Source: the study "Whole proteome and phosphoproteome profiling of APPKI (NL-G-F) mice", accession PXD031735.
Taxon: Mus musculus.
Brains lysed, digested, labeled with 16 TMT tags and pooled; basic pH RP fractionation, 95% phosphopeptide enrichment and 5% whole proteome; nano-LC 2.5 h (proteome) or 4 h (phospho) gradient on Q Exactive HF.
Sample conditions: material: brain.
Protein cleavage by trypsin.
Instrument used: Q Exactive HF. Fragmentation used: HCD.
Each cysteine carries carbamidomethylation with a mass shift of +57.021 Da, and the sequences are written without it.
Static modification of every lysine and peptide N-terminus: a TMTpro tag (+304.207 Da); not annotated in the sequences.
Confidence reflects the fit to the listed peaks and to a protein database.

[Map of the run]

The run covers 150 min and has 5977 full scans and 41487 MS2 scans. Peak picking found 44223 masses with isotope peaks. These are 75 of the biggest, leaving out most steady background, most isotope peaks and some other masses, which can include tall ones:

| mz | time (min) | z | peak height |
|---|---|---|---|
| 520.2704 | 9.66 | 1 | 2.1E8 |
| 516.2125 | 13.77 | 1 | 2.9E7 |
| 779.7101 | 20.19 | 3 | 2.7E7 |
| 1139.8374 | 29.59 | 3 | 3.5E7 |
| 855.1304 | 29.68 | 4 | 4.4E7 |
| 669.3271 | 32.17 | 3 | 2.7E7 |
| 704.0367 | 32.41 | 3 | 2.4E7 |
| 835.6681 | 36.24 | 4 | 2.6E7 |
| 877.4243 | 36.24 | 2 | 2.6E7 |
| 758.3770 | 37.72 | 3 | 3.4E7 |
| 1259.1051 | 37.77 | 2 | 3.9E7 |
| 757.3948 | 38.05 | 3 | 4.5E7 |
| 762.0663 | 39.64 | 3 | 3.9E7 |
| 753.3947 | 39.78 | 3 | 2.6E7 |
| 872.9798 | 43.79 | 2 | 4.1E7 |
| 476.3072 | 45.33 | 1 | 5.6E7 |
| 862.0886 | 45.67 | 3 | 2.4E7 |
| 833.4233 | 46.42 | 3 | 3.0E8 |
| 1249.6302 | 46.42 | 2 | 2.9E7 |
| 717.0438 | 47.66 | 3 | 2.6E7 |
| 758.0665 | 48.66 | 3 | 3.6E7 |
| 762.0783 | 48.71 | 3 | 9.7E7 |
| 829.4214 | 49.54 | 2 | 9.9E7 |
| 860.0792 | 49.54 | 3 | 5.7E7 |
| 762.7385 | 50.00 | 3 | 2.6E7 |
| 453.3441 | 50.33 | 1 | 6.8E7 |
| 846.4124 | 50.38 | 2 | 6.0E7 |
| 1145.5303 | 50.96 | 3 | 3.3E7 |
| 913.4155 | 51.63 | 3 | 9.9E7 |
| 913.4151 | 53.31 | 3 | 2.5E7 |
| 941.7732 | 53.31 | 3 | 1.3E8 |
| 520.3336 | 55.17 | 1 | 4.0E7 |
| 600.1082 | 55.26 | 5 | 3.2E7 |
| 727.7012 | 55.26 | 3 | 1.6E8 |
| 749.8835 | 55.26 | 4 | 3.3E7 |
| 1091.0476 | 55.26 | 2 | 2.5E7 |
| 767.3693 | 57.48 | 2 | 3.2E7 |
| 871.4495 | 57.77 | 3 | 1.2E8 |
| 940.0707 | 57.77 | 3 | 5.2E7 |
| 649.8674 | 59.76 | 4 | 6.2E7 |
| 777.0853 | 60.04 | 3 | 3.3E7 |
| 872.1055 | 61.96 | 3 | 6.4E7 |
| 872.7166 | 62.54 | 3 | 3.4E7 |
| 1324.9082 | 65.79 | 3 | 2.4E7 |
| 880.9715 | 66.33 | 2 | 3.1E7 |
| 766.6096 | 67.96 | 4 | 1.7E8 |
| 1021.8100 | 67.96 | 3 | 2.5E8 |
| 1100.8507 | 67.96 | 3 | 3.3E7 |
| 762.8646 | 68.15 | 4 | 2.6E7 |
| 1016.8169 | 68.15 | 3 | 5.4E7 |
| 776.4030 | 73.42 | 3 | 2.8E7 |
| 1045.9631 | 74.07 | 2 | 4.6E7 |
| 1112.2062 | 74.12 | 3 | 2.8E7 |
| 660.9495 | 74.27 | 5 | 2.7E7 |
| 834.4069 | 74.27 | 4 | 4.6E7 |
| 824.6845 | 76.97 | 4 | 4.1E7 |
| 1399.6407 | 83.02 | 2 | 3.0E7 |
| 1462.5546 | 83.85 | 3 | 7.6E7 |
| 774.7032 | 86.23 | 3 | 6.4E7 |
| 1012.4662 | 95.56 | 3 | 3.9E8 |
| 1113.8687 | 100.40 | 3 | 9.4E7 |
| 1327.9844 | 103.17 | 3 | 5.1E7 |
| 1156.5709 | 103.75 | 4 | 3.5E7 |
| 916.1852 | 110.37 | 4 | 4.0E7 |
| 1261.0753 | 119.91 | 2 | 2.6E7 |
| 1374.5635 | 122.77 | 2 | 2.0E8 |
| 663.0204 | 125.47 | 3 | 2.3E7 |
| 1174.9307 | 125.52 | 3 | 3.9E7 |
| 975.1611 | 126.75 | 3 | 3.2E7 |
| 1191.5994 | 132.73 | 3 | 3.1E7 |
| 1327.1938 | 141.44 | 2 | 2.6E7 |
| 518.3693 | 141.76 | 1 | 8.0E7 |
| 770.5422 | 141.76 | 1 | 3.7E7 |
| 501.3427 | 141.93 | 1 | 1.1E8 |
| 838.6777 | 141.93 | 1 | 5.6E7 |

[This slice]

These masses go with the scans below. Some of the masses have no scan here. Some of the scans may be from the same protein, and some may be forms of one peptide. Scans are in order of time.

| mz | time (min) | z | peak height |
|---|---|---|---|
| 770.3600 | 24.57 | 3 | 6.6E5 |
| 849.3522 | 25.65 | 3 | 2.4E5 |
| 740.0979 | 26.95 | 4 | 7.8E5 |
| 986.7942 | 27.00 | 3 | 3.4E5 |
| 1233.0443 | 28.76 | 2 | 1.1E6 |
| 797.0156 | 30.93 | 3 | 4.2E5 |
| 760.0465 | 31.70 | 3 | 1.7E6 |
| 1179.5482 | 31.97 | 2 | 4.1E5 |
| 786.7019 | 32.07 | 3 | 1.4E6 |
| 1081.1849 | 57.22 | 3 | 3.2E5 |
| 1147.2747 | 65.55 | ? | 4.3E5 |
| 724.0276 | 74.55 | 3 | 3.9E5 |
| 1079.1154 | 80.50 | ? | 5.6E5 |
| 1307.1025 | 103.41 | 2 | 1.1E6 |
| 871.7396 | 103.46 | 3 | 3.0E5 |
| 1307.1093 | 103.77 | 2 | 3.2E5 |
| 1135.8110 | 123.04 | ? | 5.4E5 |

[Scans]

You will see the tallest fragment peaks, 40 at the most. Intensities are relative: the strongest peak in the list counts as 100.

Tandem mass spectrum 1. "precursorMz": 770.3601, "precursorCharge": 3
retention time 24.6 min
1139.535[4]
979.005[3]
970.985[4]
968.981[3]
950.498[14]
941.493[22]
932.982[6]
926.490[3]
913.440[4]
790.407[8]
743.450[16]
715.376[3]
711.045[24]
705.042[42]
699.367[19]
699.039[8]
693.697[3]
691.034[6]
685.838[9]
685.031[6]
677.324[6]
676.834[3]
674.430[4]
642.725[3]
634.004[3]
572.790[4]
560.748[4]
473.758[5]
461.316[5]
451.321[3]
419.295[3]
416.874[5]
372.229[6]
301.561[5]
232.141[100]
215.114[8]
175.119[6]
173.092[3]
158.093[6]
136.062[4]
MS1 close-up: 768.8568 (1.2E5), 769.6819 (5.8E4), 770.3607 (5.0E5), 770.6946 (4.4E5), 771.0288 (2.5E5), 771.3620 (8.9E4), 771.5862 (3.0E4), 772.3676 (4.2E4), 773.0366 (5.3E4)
Putative peptide: RVNS(+79.97)PES(+79.97)ERLSTAADGR
Probability correct: 0.99
Protein: Tau-tubulin kinase 1 (Ttbk1, Q6PCN3)
Interpreted peaks:
  158.093 y1-NH3+
  173.092 internal TA
  175.119 y1+
  215.114 y2-NH3+
  232.141 y2+
  372.229 b4-H3PO4++
  461.316 b1+
  473.758 y9++
  572.790 y11-H3PO4++
  674.430 b3+
  677.324 y7+
  685.838 y13-H3PO4++
  743.450 b4-H3PO4+
  790.407 y8+

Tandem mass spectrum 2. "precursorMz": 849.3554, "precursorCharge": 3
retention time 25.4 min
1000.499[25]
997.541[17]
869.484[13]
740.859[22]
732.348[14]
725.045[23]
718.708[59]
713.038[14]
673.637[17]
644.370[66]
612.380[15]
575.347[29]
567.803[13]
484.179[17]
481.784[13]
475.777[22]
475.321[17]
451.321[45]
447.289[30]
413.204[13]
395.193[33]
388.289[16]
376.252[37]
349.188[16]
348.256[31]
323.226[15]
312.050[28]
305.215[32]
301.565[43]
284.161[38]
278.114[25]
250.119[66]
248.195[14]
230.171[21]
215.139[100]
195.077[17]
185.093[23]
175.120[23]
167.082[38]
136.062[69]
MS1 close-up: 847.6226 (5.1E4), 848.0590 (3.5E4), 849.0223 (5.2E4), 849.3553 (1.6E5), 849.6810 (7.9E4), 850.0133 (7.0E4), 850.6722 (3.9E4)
Putative peptide: AAQS(+79.97)PQQHSSGDPTEEES(+79.97)PV with an M+1 precursor
Probability correct: 0.80
Lower-ranked matches: AAQS(+79.97)PQQHSSGDPT(+79.97)EEESPV with an M+1 precursor, probability 0.10
Protein: Monocarboxylate transporter 1 (Slc16a1, P53986)
Interpreted peaks under the best match:
  215.139 y2+
  284.161 y3-H3PO4+
  305.215 whole tag
  348.256 a1+
  376.252 b1+
  413.204 y4-H3PO4+
  447.289 b2+
  567.803 b8-H3PO4++
  575.347 b3+
  644.370 b4-H3PO4+
  740.859 b12-H3PO4++
  869.484 b6-H3PO4+
  997.541 b7-H3PO4+

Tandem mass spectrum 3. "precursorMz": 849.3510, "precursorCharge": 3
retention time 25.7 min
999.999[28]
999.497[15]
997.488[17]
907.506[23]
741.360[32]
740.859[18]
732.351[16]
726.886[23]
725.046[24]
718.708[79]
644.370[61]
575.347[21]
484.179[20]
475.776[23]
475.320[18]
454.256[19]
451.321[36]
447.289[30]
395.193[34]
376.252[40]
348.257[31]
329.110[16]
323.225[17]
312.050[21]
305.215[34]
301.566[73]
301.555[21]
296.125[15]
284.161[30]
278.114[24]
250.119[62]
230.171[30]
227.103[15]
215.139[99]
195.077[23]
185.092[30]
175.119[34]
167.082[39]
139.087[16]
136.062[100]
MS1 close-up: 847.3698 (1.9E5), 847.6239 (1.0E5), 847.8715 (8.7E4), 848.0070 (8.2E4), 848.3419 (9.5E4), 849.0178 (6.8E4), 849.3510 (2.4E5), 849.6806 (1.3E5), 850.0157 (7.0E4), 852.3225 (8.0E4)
Putative peptide: AAQS(+79.97)PQQHSSGDPTEEES(+79.97)PV with an M+1 precursor
Probability correct: 0.60
Lower-ranked matches: other, probability 0.40
Protein: Monocarboxylate transporter 1 (Slc16a1, P53986), if the peptide is right
Interpreted peaks:
  215.139 y2+
  284.161 y3-H3PO4+
  305.215 whole tag
  348.257 a1+
  376.252 b1+
  447.289 b2+
  575.347 b3+
  644.370 b4-H3PO4+
  740.859 b12-H3PO4++
  741.360 b12-H3PO4++ isotope

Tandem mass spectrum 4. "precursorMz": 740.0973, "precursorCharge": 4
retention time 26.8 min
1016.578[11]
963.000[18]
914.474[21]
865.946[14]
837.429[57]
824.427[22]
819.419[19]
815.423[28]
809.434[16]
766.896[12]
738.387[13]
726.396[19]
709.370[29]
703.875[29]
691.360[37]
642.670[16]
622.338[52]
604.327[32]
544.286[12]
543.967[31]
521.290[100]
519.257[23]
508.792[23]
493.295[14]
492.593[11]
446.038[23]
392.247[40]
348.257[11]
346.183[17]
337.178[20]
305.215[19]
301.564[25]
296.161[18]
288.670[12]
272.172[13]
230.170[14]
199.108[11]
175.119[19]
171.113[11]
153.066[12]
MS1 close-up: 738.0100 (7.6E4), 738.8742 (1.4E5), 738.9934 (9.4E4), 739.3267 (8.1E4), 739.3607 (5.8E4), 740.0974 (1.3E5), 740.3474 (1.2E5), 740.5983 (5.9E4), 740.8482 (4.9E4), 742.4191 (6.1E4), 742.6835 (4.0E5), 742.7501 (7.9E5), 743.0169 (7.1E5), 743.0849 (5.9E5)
Putative peptide: SETSQPPT(+79.97)PGSPSHS(+79.97)PLHSGPRPR
Probability correct: 0.50
Lower-ranked matches: SETSQPPT(+79.97)PGSPS(+79.97)HSPLHSGPRPR, probability 0.15; SETSQPPTPGS(+79.97)PSHS(+79.97)PLHSGPRPR, probability 0.10; SETSQPPT(+79.97)PGS(+79.97)PSHSPLHSGPRPR, probability 0.05; other, probability 0.20
Protein: Tau-tubulin kinase 1 (Ttbk1, Q6PCN3)
Interpreted peaks under the best match:
  175.119 y1+
  272.172 y2+
  305.215 whole tag
  392.247 b1+
  493.295 a2+
  508.792 y9++
  521.290 b2+
  604.327 b3-H2O+
  622.338 b3+
  691.360 b4-H2O+
  703.875 y13-H3PO4++
  709.370 b4+
  809.434 a5+
  819.419 b5-H2O+
  824.427 y16-H3PO4++
  837.429 b5+
  1016.578 y9+

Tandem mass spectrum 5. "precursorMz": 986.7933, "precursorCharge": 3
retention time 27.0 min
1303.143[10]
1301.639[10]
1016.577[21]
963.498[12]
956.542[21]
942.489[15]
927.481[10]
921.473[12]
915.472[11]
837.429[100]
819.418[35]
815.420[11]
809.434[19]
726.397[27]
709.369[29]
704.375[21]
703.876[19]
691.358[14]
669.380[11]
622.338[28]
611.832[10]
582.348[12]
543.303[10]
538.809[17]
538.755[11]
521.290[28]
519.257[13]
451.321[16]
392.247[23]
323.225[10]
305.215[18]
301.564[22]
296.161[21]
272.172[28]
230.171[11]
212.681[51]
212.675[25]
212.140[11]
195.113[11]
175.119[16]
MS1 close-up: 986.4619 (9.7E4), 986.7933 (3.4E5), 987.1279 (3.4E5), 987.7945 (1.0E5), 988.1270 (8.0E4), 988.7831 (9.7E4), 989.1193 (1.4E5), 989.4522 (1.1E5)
Putative peptide: SETSQPPTPGS(+79.97)PSHS(+79.97)PLHSGPRPR with an M+1 precursor
Probability correct: 0.65
Lower-ranked matches: SETSQPPT(+79.97)PGSPSHS(+79.97)PLHSGPRPR with an M+1 precursor, probability 0.30
Protein: Tau-tubulin kinase 1 (Ttbk1, Q6PCN3)
Interpreted peaks under the best match:
  175.119 y1+
  195.113 internal PP
  272.172 y2+
  296.161 internal PPT
  305.215 whole tag
  392.247 b1+
  521.290 b2+
  543.303 y10-H3PO4++
  582.348 y5+
  611.832 y11-H3PO4++
  622.338 b3+
  669.380 y6+
  691.358 b4-H2O+
  703.876 y13-H3PO4++
  704.375 y13-H3PO4++ isotope
  709.369 b4+
  809.434 a5+
  819.418 b5-H2O+
  837.429 b5+
  1016.577 y9+

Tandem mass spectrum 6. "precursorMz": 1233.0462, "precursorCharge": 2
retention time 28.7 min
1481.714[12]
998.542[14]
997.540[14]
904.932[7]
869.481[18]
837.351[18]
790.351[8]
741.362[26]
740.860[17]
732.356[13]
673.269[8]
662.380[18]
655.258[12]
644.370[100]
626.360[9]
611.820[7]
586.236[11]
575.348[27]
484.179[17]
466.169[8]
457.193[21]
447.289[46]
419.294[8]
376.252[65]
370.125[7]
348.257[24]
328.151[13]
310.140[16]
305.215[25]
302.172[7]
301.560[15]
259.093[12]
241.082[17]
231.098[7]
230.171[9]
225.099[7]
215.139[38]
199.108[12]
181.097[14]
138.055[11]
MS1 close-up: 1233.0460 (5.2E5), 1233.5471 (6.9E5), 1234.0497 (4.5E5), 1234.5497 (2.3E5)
Putative peptide: AAQS(+79.97)PQQHSSGDPTEEESPV
Probability correct: 0.95
Protein: Monocarboxylate transporter 1 (Slc16a1, P53986)
Interpreted peaks:
  181.097 internal PT-H2O
  199.108 internal PT
  215.139 y2+
  225.099 internal HS
  231.098 internal TE
  241.082 internal EE-H2O
  259.093 internal EE
  302.172 y3+
  305.215 whole tag
  310.140 internal PTE-H2O
  328.151 internal PTE
  348.257 a1+
  376.252 b1+
  419.294 a2+
  447.289 b2+
  457.193 internal PTEE
  575.348 b3+
  586.236 internal PTEEE
  644.370 b4-H3PO4+
  673.269 internal PTEEES
  740.860 b12-H3PO4++
  741.362 b12-H3PO4++ isotope
  790.351 y7+
  869.481 b6-H3PO4+
  997.540 b7-H3PO4+
  998.542 b7-H3PO4+ isotope

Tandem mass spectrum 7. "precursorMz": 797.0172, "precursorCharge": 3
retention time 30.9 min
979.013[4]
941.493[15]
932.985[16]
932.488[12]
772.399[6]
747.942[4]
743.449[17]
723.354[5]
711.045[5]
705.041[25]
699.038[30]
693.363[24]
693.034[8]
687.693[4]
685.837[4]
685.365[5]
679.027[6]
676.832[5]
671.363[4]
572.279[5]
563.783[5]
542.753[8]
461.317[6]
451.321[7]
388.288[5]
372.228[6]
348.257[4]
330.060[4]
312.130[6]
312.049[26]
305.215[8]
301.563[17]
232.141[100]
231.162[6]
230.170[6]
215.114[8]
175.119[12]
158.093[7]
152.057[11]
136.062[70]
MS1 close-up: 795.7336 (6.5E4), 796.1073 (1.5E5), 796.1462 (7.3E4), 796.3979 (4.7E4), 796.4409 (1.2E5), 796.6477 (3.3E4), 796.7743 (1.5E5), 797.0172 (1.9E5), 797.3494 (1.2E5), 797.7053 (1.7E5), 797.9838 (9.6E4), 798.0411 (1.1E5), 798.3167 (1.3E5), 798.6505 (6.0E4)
Against scan 1, the neutral mass is about 79.97 Da heavier. The peaks in common include that scan's b1+, y1+ and y2+.
Putative peptide: RVNS(+79.97)PESERLS(+79.97)T(+79.97)AADGR
Probability correct: 0.55
Lower-ranked matches: RVNS(+79.97)PES(+79.97)ERLST(+79.97)AADGR, probability 0.20; RVNS(+79.97)PES(+79.97)ERLS(+79.97)TAADGR, probability 0.10; other, probability 0.15
Protein: Tau-tubulin kinase 1 (Ttbk1, Q6PCN3)
Interpreted peaks under the best match:
  158.093 y1-NH3+
  175.119 y1+
  215.114 y2-NH3+
  231.162 b1++
  232.141 y2+
  305.215 whole tag
  372.228 b4-H3PO4++
  461.317 b1+
  572.279 y6-H3PO4+
  671.363 b9-H3PO4++
  743.449 b4-H3PO4+

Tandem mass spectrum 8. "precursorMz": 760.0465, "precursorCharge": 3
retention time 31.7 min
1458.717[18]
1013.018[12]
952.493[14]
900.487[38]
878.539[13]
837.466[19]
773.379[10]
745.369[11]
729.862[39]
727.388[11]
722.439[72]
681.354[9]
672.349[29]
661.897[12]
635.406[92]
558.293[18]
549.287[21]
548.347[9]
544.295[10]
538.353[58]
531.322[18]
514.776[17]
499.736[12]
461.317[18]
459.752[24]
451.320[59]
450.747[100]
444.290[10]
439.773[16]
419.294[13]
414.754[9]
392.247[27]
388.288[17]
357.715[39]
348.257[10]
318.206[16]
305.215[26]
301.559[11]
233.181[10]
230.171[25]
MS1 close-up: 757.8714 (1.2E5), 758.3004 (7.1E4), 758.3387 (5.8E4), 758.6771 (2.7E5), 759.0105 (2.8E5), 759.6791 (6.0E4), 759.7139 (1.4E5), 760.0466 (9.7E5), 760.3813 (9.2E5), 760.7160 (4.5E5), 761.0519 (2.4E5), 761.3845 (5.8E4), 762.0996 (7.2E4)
Putative peptide: RSPS(+79.97)ADQSLDDSPSK
Probability correct: 0.98
Protein: Isoform 12 of Potassium voltage-gated channel subfamily KQT member 2 (Kcnq2, Q9Z351-12) (or a close relative)
Interpreted peaks:
  305.215 whole tag
  318.206 y3++
  357.715 b4-H3PO4++
  450.747 b6-H3PO4++
  451.320 y1+
  461.317 b1+
  499.736 b6++
  514.776 b7-H3PO4++
  531.322 b2-NH3+
  538.353 y2+
  548.347 b2+
  558.293 b8-H3PO4++
  635.406 y3+
  672.349 b10-H3PO4++
  722.439 y4+
  727.388 prec-H3PO4+++
  729.862 b11-H3PO4++
  773.379 b12-H3PO4++
  837.466 y5+
  900.487 b6-H3PO4+
  952.493 y6+
  1458.717 b11-H3PO4+

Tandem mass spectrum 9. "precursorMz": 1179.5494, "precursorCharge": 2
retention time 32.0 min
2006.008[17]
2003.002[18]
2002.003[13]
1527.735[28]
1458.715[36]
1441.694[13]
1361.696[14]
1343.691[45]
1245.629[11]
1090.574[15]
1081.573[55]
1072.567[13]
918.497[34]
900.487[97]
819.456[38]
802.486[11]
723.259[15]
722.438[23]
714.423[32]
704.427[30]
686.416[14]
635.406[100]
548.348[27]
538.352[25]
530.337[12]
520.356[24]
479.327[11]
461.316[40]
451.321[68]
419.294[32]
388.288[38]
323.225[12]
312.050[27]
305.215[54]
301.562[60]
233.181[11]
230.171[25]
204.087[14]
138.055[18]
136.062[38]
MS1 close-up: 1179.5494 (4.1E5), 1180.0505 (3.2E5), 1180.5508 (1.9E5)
Against scan 8, the neutral mass is about 79.97 Da heavier. The peaks in common include that scan's b1+, b2+, y1+, y2+ and y3+.
Putative peptide: RSPSADQS(+79.97)LDDS(+79.97)PSK
Probability correct: 0.75
Lower-ranked matches: RSPS(+79.97)ADQSLDDS(+79.97)PSK, probability 0.15; RS(+79.97)PSADQSLDDS(+79.97)PSK, probability 0.05
Protein: Isoform 12 of Potassium voltage-gated channel subfamily KQT member 2 (Kcnq2, Q9Z351-12) (or a close relative)
Interpreted peaks under the best match:
  305.215 whole tag
  451.321 y1+
  461.316 b1+
  520.356 a2+
  530.337 b2-H2O+
  538.352 y2+
  548.348 b2+
  635.406 y3+
  704.427 y4-H3PO4+
  714.423 b4-H2O+
  819.456 y5-H3PO4+
  900.487 b6-H2O+
  918.497 b6+
  1343.691 b10-H3PO4+
  1458.715 b11-H3PO4+

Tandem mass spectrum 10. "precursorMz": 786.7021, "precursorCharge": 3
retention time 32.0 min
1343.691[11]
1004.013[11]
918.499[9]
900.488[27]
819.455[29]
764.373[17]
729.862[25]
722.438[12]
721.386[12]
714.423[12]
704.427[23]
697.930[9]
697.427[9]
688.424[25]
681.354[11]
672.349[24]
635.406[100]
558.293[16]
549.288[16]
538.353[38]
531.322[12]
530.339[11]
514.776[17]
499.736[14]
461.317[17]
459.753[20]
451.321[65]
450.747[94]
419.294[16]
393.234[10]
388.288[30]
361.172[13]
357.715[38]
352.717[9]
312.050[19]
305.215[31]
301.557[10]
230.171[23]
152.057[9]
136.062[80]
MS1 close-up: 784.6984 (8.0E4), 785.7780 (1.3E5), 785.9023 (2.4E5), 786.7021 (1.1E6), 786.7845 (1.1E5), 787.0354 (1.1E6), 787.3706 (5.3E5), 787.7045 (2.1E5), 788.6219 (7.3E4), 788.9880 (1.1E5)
Against scan 8, this peptide measures about 79.97 Da heavier. Shared peaks include scan 8's b1+, b6++, y1+, y2+ and y3+.
Putative peptide: RSPS(+79.97)ADQSLDDS(+79.97)PSK
Probability correct: 0.90
Lower-ranked matches: RS(+79.97)PSADQSLDDS(+79.97)PSK, probability 0.05
Protein: Isoform 12 of Potassium voltage-gated channel subfamily KQT member 2 (Kcnq2, Q9Z351-12) (or a close relative)
Interpreted peaks under the best match:
  305.215 whole tag
  352.717 y4-H3PO4++
  357.715 b4-H3PO4++
  393.234 b5-H3PO4++
  450.747 b6-H3PO4++
  451.321 y1+
  461.317 b1+
  499.736 b6++
  514.776 b7-H3PO4++
  530.339 b2-H2O+
  531.322 b2-NH3+
  538.353 y2+
  558.293 b8-H3PO4++
  635.406 y3+
  672.349 b10-H3PO4++
  704.427 y4-H3PO4+
  714.423 b4-H3PO4+
  729.862 b11-H3PO4++
  819.455 y5-H3PO4+
  900.488 b6-H3PO4+
  1343.691 b10-H3PO4+

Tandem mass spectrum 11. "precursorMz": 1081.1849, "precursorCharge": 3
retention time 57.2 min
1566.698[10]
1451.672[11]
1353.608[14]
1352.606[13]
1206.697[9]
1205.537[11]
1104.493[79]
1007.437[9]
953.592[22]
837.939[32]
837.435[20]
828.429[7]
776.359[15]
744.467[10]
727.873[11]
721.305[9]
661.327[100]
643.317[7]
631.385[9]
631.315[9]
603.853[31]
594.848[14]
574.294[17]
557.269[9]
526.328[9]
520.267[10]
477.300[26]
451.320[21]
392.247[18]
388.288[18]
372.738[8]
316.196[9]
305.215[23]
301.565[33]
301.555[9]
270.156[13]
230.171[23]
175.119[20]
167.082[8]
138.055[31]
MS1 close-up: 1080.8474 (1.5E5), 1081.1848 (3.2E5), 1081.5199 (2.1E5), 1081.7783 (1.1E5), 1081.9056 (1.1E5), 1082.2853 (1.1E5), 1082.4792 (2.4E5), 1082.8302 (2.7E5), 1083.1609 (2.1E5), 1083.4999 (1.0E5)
Putative peptide: SKEPSS(+79.97)PGTDDVFTPGSSDSPSSQR with an M+1 precursor
Probability correct: 0.75
Lower-ranked matches: SKEPS(+79.97)SPGTDDVFTPGSSDSPSSQR with an M+1 precursor, probability 0.20
Protein: Sodium/hydrogen exchanger 1 (Slc9a1, Q61165)
Interpreted peaks under the best match:
  175.119 y1+
  305.215 whole tag
  392.247 b1+
  477.300 b3++
  557.269 y5-NH3+
  574.294 y5+
  603.853 b6-H3PO4++
  643.317 y6-H2O+
  661.327 y6+
  776.359 y7+
  953.592 b3+
  1007.437 y10+
  1104.493 y11+
  1205.537 y12+
  1206.697 b6-H3PO4+
  1352.606 y13+
  1353.608 y13+ isotope
  1451.672 y14+
  1566.698 y15+

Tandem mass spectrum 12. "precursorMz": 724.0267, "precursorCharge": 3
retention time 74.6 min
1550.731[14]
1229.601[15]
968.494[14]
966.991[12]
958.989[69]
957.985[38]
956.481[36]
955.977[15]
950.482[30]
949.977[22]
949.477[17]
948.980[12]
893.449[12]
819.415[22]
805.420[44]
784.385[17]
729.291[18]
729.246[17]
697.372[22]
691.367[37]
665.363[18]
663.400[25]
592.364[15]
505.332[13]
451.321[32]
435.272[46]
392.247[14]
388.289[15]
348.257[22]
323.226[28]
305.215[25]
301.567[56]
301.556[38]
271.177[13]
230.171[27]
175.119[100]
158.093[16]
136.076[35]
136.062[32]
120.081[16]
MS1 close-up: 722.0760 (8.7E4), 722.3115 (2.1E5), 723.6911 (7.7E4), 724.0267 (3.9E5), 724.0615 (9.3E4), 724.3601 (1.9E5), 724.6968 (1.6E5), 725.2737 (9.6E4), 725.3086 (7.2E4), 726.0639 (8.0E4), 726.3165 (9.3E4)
Putative peptide: SLSAYGGGNRAS(+79.97)TEFLR
Probability correct: 0.98
Protein: Isoform 12 of Potassium voltage-gated channel subfamily KQT member 2 (Kcnq2, Q9Z351-12) (or a close relative)
Interpreted peaks:
  120.081 imm. F
  136.076 imm. Y
  158.093 y1-NH3+
  175.119 y1+
  271.177 y2-NH3+
  305.215 whole tag
  392.247 b1+
  435.272 y3+
  505.332 b2+
  592.364 b3+
  663.400 b4+
  665.363 y5+
  691.367 prec-H3PO4+++
  784.385 y15-H3PO4++
  805.420 y7-H3PO4+
  819.415 b14-H3PO4++

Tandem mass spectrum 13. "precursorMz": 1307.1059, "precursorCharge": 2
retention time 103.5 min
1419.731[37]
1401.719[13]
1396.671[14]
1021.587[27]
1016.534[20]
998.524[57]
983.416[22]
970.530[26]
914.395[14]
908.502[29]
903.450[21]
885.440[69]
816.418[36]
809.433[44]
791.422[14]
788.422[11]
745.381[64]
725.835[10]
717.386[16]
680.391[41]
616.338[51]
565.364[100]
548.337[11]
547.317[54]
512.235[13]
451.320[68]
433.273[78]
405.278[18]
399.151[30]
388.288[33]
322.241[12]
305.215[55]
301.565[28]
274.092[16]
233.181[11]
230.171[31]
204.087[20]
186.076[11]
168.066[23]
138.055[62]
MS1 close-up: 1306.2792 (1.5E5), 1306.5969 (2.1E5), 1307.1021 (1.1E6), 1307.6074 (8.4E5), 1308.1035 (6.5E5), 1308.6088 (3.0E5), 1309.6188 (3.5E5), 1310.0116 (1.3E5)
Putative peptide: QNS(+79.97)EAS(+79.97)LPGEDIVEDNK
Probability correct: 0.99
Protein: a variant or close relative of Isoform 12 of Potassium voltage-gated channel subfamily KQT member 2 (Kcnq2, Q9Z351-12)
Interpreted peaks:
  305.215 whole tag
  399.151 internal PGED
  405.278 a1+
  433.273 b1+
  451.320 y1+
  512.235 internal PGEDI
  547.317 b2+
  548.337 y2-NH3+
  565.364 y2+
  616.338 b3-H3PO4+
  680.391 y3+
  745.381 b4-H3PO4+
  791.422 y4-H2O+
  809.433 y4+
  816.418 b5-H3PO4+
  908.502 y5+
  914.395 b5+
  983.416 b6-H3PO4+
  1021.587 y6+
  1401.719 y10-H2O+
  1419.731 y10+

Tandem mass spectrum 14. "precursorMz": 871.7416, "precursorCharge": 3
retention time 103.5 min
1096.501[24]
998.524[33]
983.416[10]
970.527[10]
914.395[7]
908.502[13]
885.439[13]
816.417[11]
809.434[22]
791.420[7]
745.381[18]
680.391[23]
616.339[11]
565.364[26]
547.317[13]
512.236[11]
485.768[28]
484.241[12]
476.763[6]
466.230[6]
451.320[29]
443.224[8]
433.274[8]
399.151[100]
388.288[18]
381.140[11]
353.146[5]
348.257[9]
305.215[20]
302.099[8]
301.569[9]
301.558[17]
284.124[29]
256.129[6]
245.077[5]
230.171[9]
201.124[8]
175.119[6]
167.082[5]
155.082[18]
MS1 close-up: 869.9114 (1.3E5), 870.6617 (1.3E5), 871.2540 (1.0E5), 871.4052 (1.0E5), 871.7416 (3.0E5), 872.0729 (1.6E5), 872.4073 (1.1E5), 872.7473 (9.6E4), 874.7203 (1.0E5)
Same neutral mass as scan 13, at another charge and at about the same time. Recurring here: scan 13's b1+, b2+, b5+, y1+, y2+, y3+, y4+ and y5+.
Putative peptide: QNS(+79.97)EAS(+79.97)LPGEDIVEDNK
Probability correct: 0.99
Protein: a variant or close relative of Isoform 12 of Potassium voltage-gated channel subfamily KQT member 2 (Kcnq2, Q9Z351-12)
Interpreted peaks:
  284.124 internal PGE
  302.099 internal GED
  305.215 whole tag
  399.151 internal PGED
  433.274 b1+
  451.320 y1+
  512.236 internal PGEDI
  547.317 b2+
  565.364 y2+
  616.339 b3-H3PO4+
  680.391 y3+
  745.381 b4-H3PO4+
  791.420 y4-H2O+
  809.434 y4+
  816.417 b5-H3PO4+
  908.502 y5+
  914.395 b5+
  983.416 b6-H3PO4+
  1096.501 b7-H3PO4+

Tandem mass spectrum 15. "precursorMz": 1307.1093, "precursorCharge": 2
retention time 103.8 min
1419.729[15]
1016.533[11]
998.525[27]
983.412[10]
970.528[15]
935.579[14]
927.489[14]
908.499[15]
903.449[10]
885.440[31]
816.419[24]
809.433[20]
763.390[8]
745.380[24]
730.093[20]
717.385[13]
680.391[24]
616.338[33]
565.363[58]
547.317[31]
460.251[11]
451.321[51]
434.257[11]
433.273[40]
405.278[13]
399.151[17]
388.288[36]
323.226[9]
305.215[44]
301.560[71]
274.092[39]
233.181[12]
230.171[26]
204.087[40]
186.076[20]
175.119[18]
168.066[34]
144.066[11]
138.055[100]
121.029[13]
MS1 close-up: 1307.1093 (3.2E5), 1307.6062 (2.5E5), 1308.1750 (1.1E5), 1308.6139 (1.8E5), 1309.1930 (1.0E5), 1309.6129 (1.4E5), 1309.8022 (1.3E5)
Same neutral mass as scan 14, in a different charge state and at about the same time. Shared peaks include scan 14's b1+, b2+, y1+, y2+, y3+, y4+ and y5+.
Putative peptide: QNS(+79.97)EAS(+79.97)LPGEDIVEDNK
Probability correct: 0.99
Protein: a variant or close relative of Isoform 12 of Potassium voltage-gated channel subfamily KQT member 2 (Kcnq2, Q9Z351-12)
Interpreted peaks:
  305.215 whole tag
  399.151 internal PGED
  405.278 a1+
  433.273 b1+
  451.321 y1+
  547.317 b2+
  565.363 y2+
  616.338 b3-H3PO4+
  680.391 y3+
  745.380 b4-H3PO4+
  809.433 y4+
  816.419 b5-H3PO4+
  908.499 y5+
  983.412 b6-H3PO4+
  1419.729 y10+

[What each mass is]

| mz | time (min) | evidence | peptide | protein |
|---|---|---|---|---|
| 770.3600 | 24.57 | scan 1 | RVNS(+79.97)PES(+79.97)ERLSTAADGR | Ttbk1 |
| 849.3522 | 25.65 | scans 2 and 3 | AAQS(+79.97)PQQHSSGDPTEEES(+79.97)PV with an M+1 precursor (site uncertain) | Slc16a1 |
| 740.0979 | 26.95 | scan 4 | SETSQPPT(+79.97)PGSPSHS(+79.97)PLHSGPRPR (site uncertain) | Ttbk1 |
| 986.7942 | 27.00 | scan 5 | SETSQPPTPGS(+79.97)PSHS(+79.97)PLHSGPRPR with an M+1 precursor (site uncertain) | Ttbk1 |
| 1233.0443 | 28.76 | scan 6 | AAQS(+79.97)PQQHSSGDPTEEESPV | Slc16a1 |
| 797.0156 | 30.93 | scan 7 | RVNS(+79.97)PESERLS(+79.97)T(+79.97)AADGR (site uncertain) | Ttbk1 |
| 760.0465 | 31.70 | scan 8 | RSPS(+79.97)ADQSLDDSPSK | Kcnq2 (or a close relative) |
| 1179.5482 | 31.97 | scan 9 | RSPSADQS(+79.97)LDDS(+79.97)PSK (site uncertain) | Kcnq2 (or a close relative) |
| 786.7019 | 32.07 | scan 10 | RSPS(+79.97)ADQSLDDS(+79.97)PSK (site uncertain) | Kcnq2 (or a close relative) |
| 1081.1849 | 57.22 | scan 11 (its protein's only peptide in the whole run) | SKEPSS(+79.97)PGTDDVFTPGSSDSPSSQR with an M+1 precursor (site uncertain) | Slc9a1 (rests on one peptide) |
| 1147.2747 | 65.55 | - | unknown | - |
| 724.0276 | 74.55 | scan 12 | SLSAYGGGNRAS(+79.97)TEFLR | Kcnq2 (or a close relative) |
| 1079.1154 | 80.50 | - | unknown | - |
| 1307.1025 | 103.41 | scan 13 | QNS(+79.97)EAS(+79.97)LPGEDIVEDNK | a variant or close relative of Kcnq2 |
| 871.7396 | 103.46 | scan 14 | QNS(+79.97)EAS(+79.97)LPGEDIVEDNK | a variant or close relative of Kcnq2 |
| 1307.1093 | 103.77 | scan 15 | QNS(+79.97)EAS(+79.97)LPGEDIVEDNK | a variant or close relative of Kcnq2 |
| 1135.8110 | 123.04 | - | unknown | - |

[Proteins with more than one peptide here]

- Scans 1, 4, 5 and 7: 2 peptides of Tau-tubulin kinase 1 (Ttbk1, Q6PCN3). These scans cover residues 453-469 and 628-651 of its 1308 residues.
- Scans 8, 9, 10, 12, 13, 14 and 15: 3 peptides of Isoform 12 of Potassium voltage-gated channel subfamily KQT member 2 (Kcnq2, Q9Z351-12) or of its close relatives.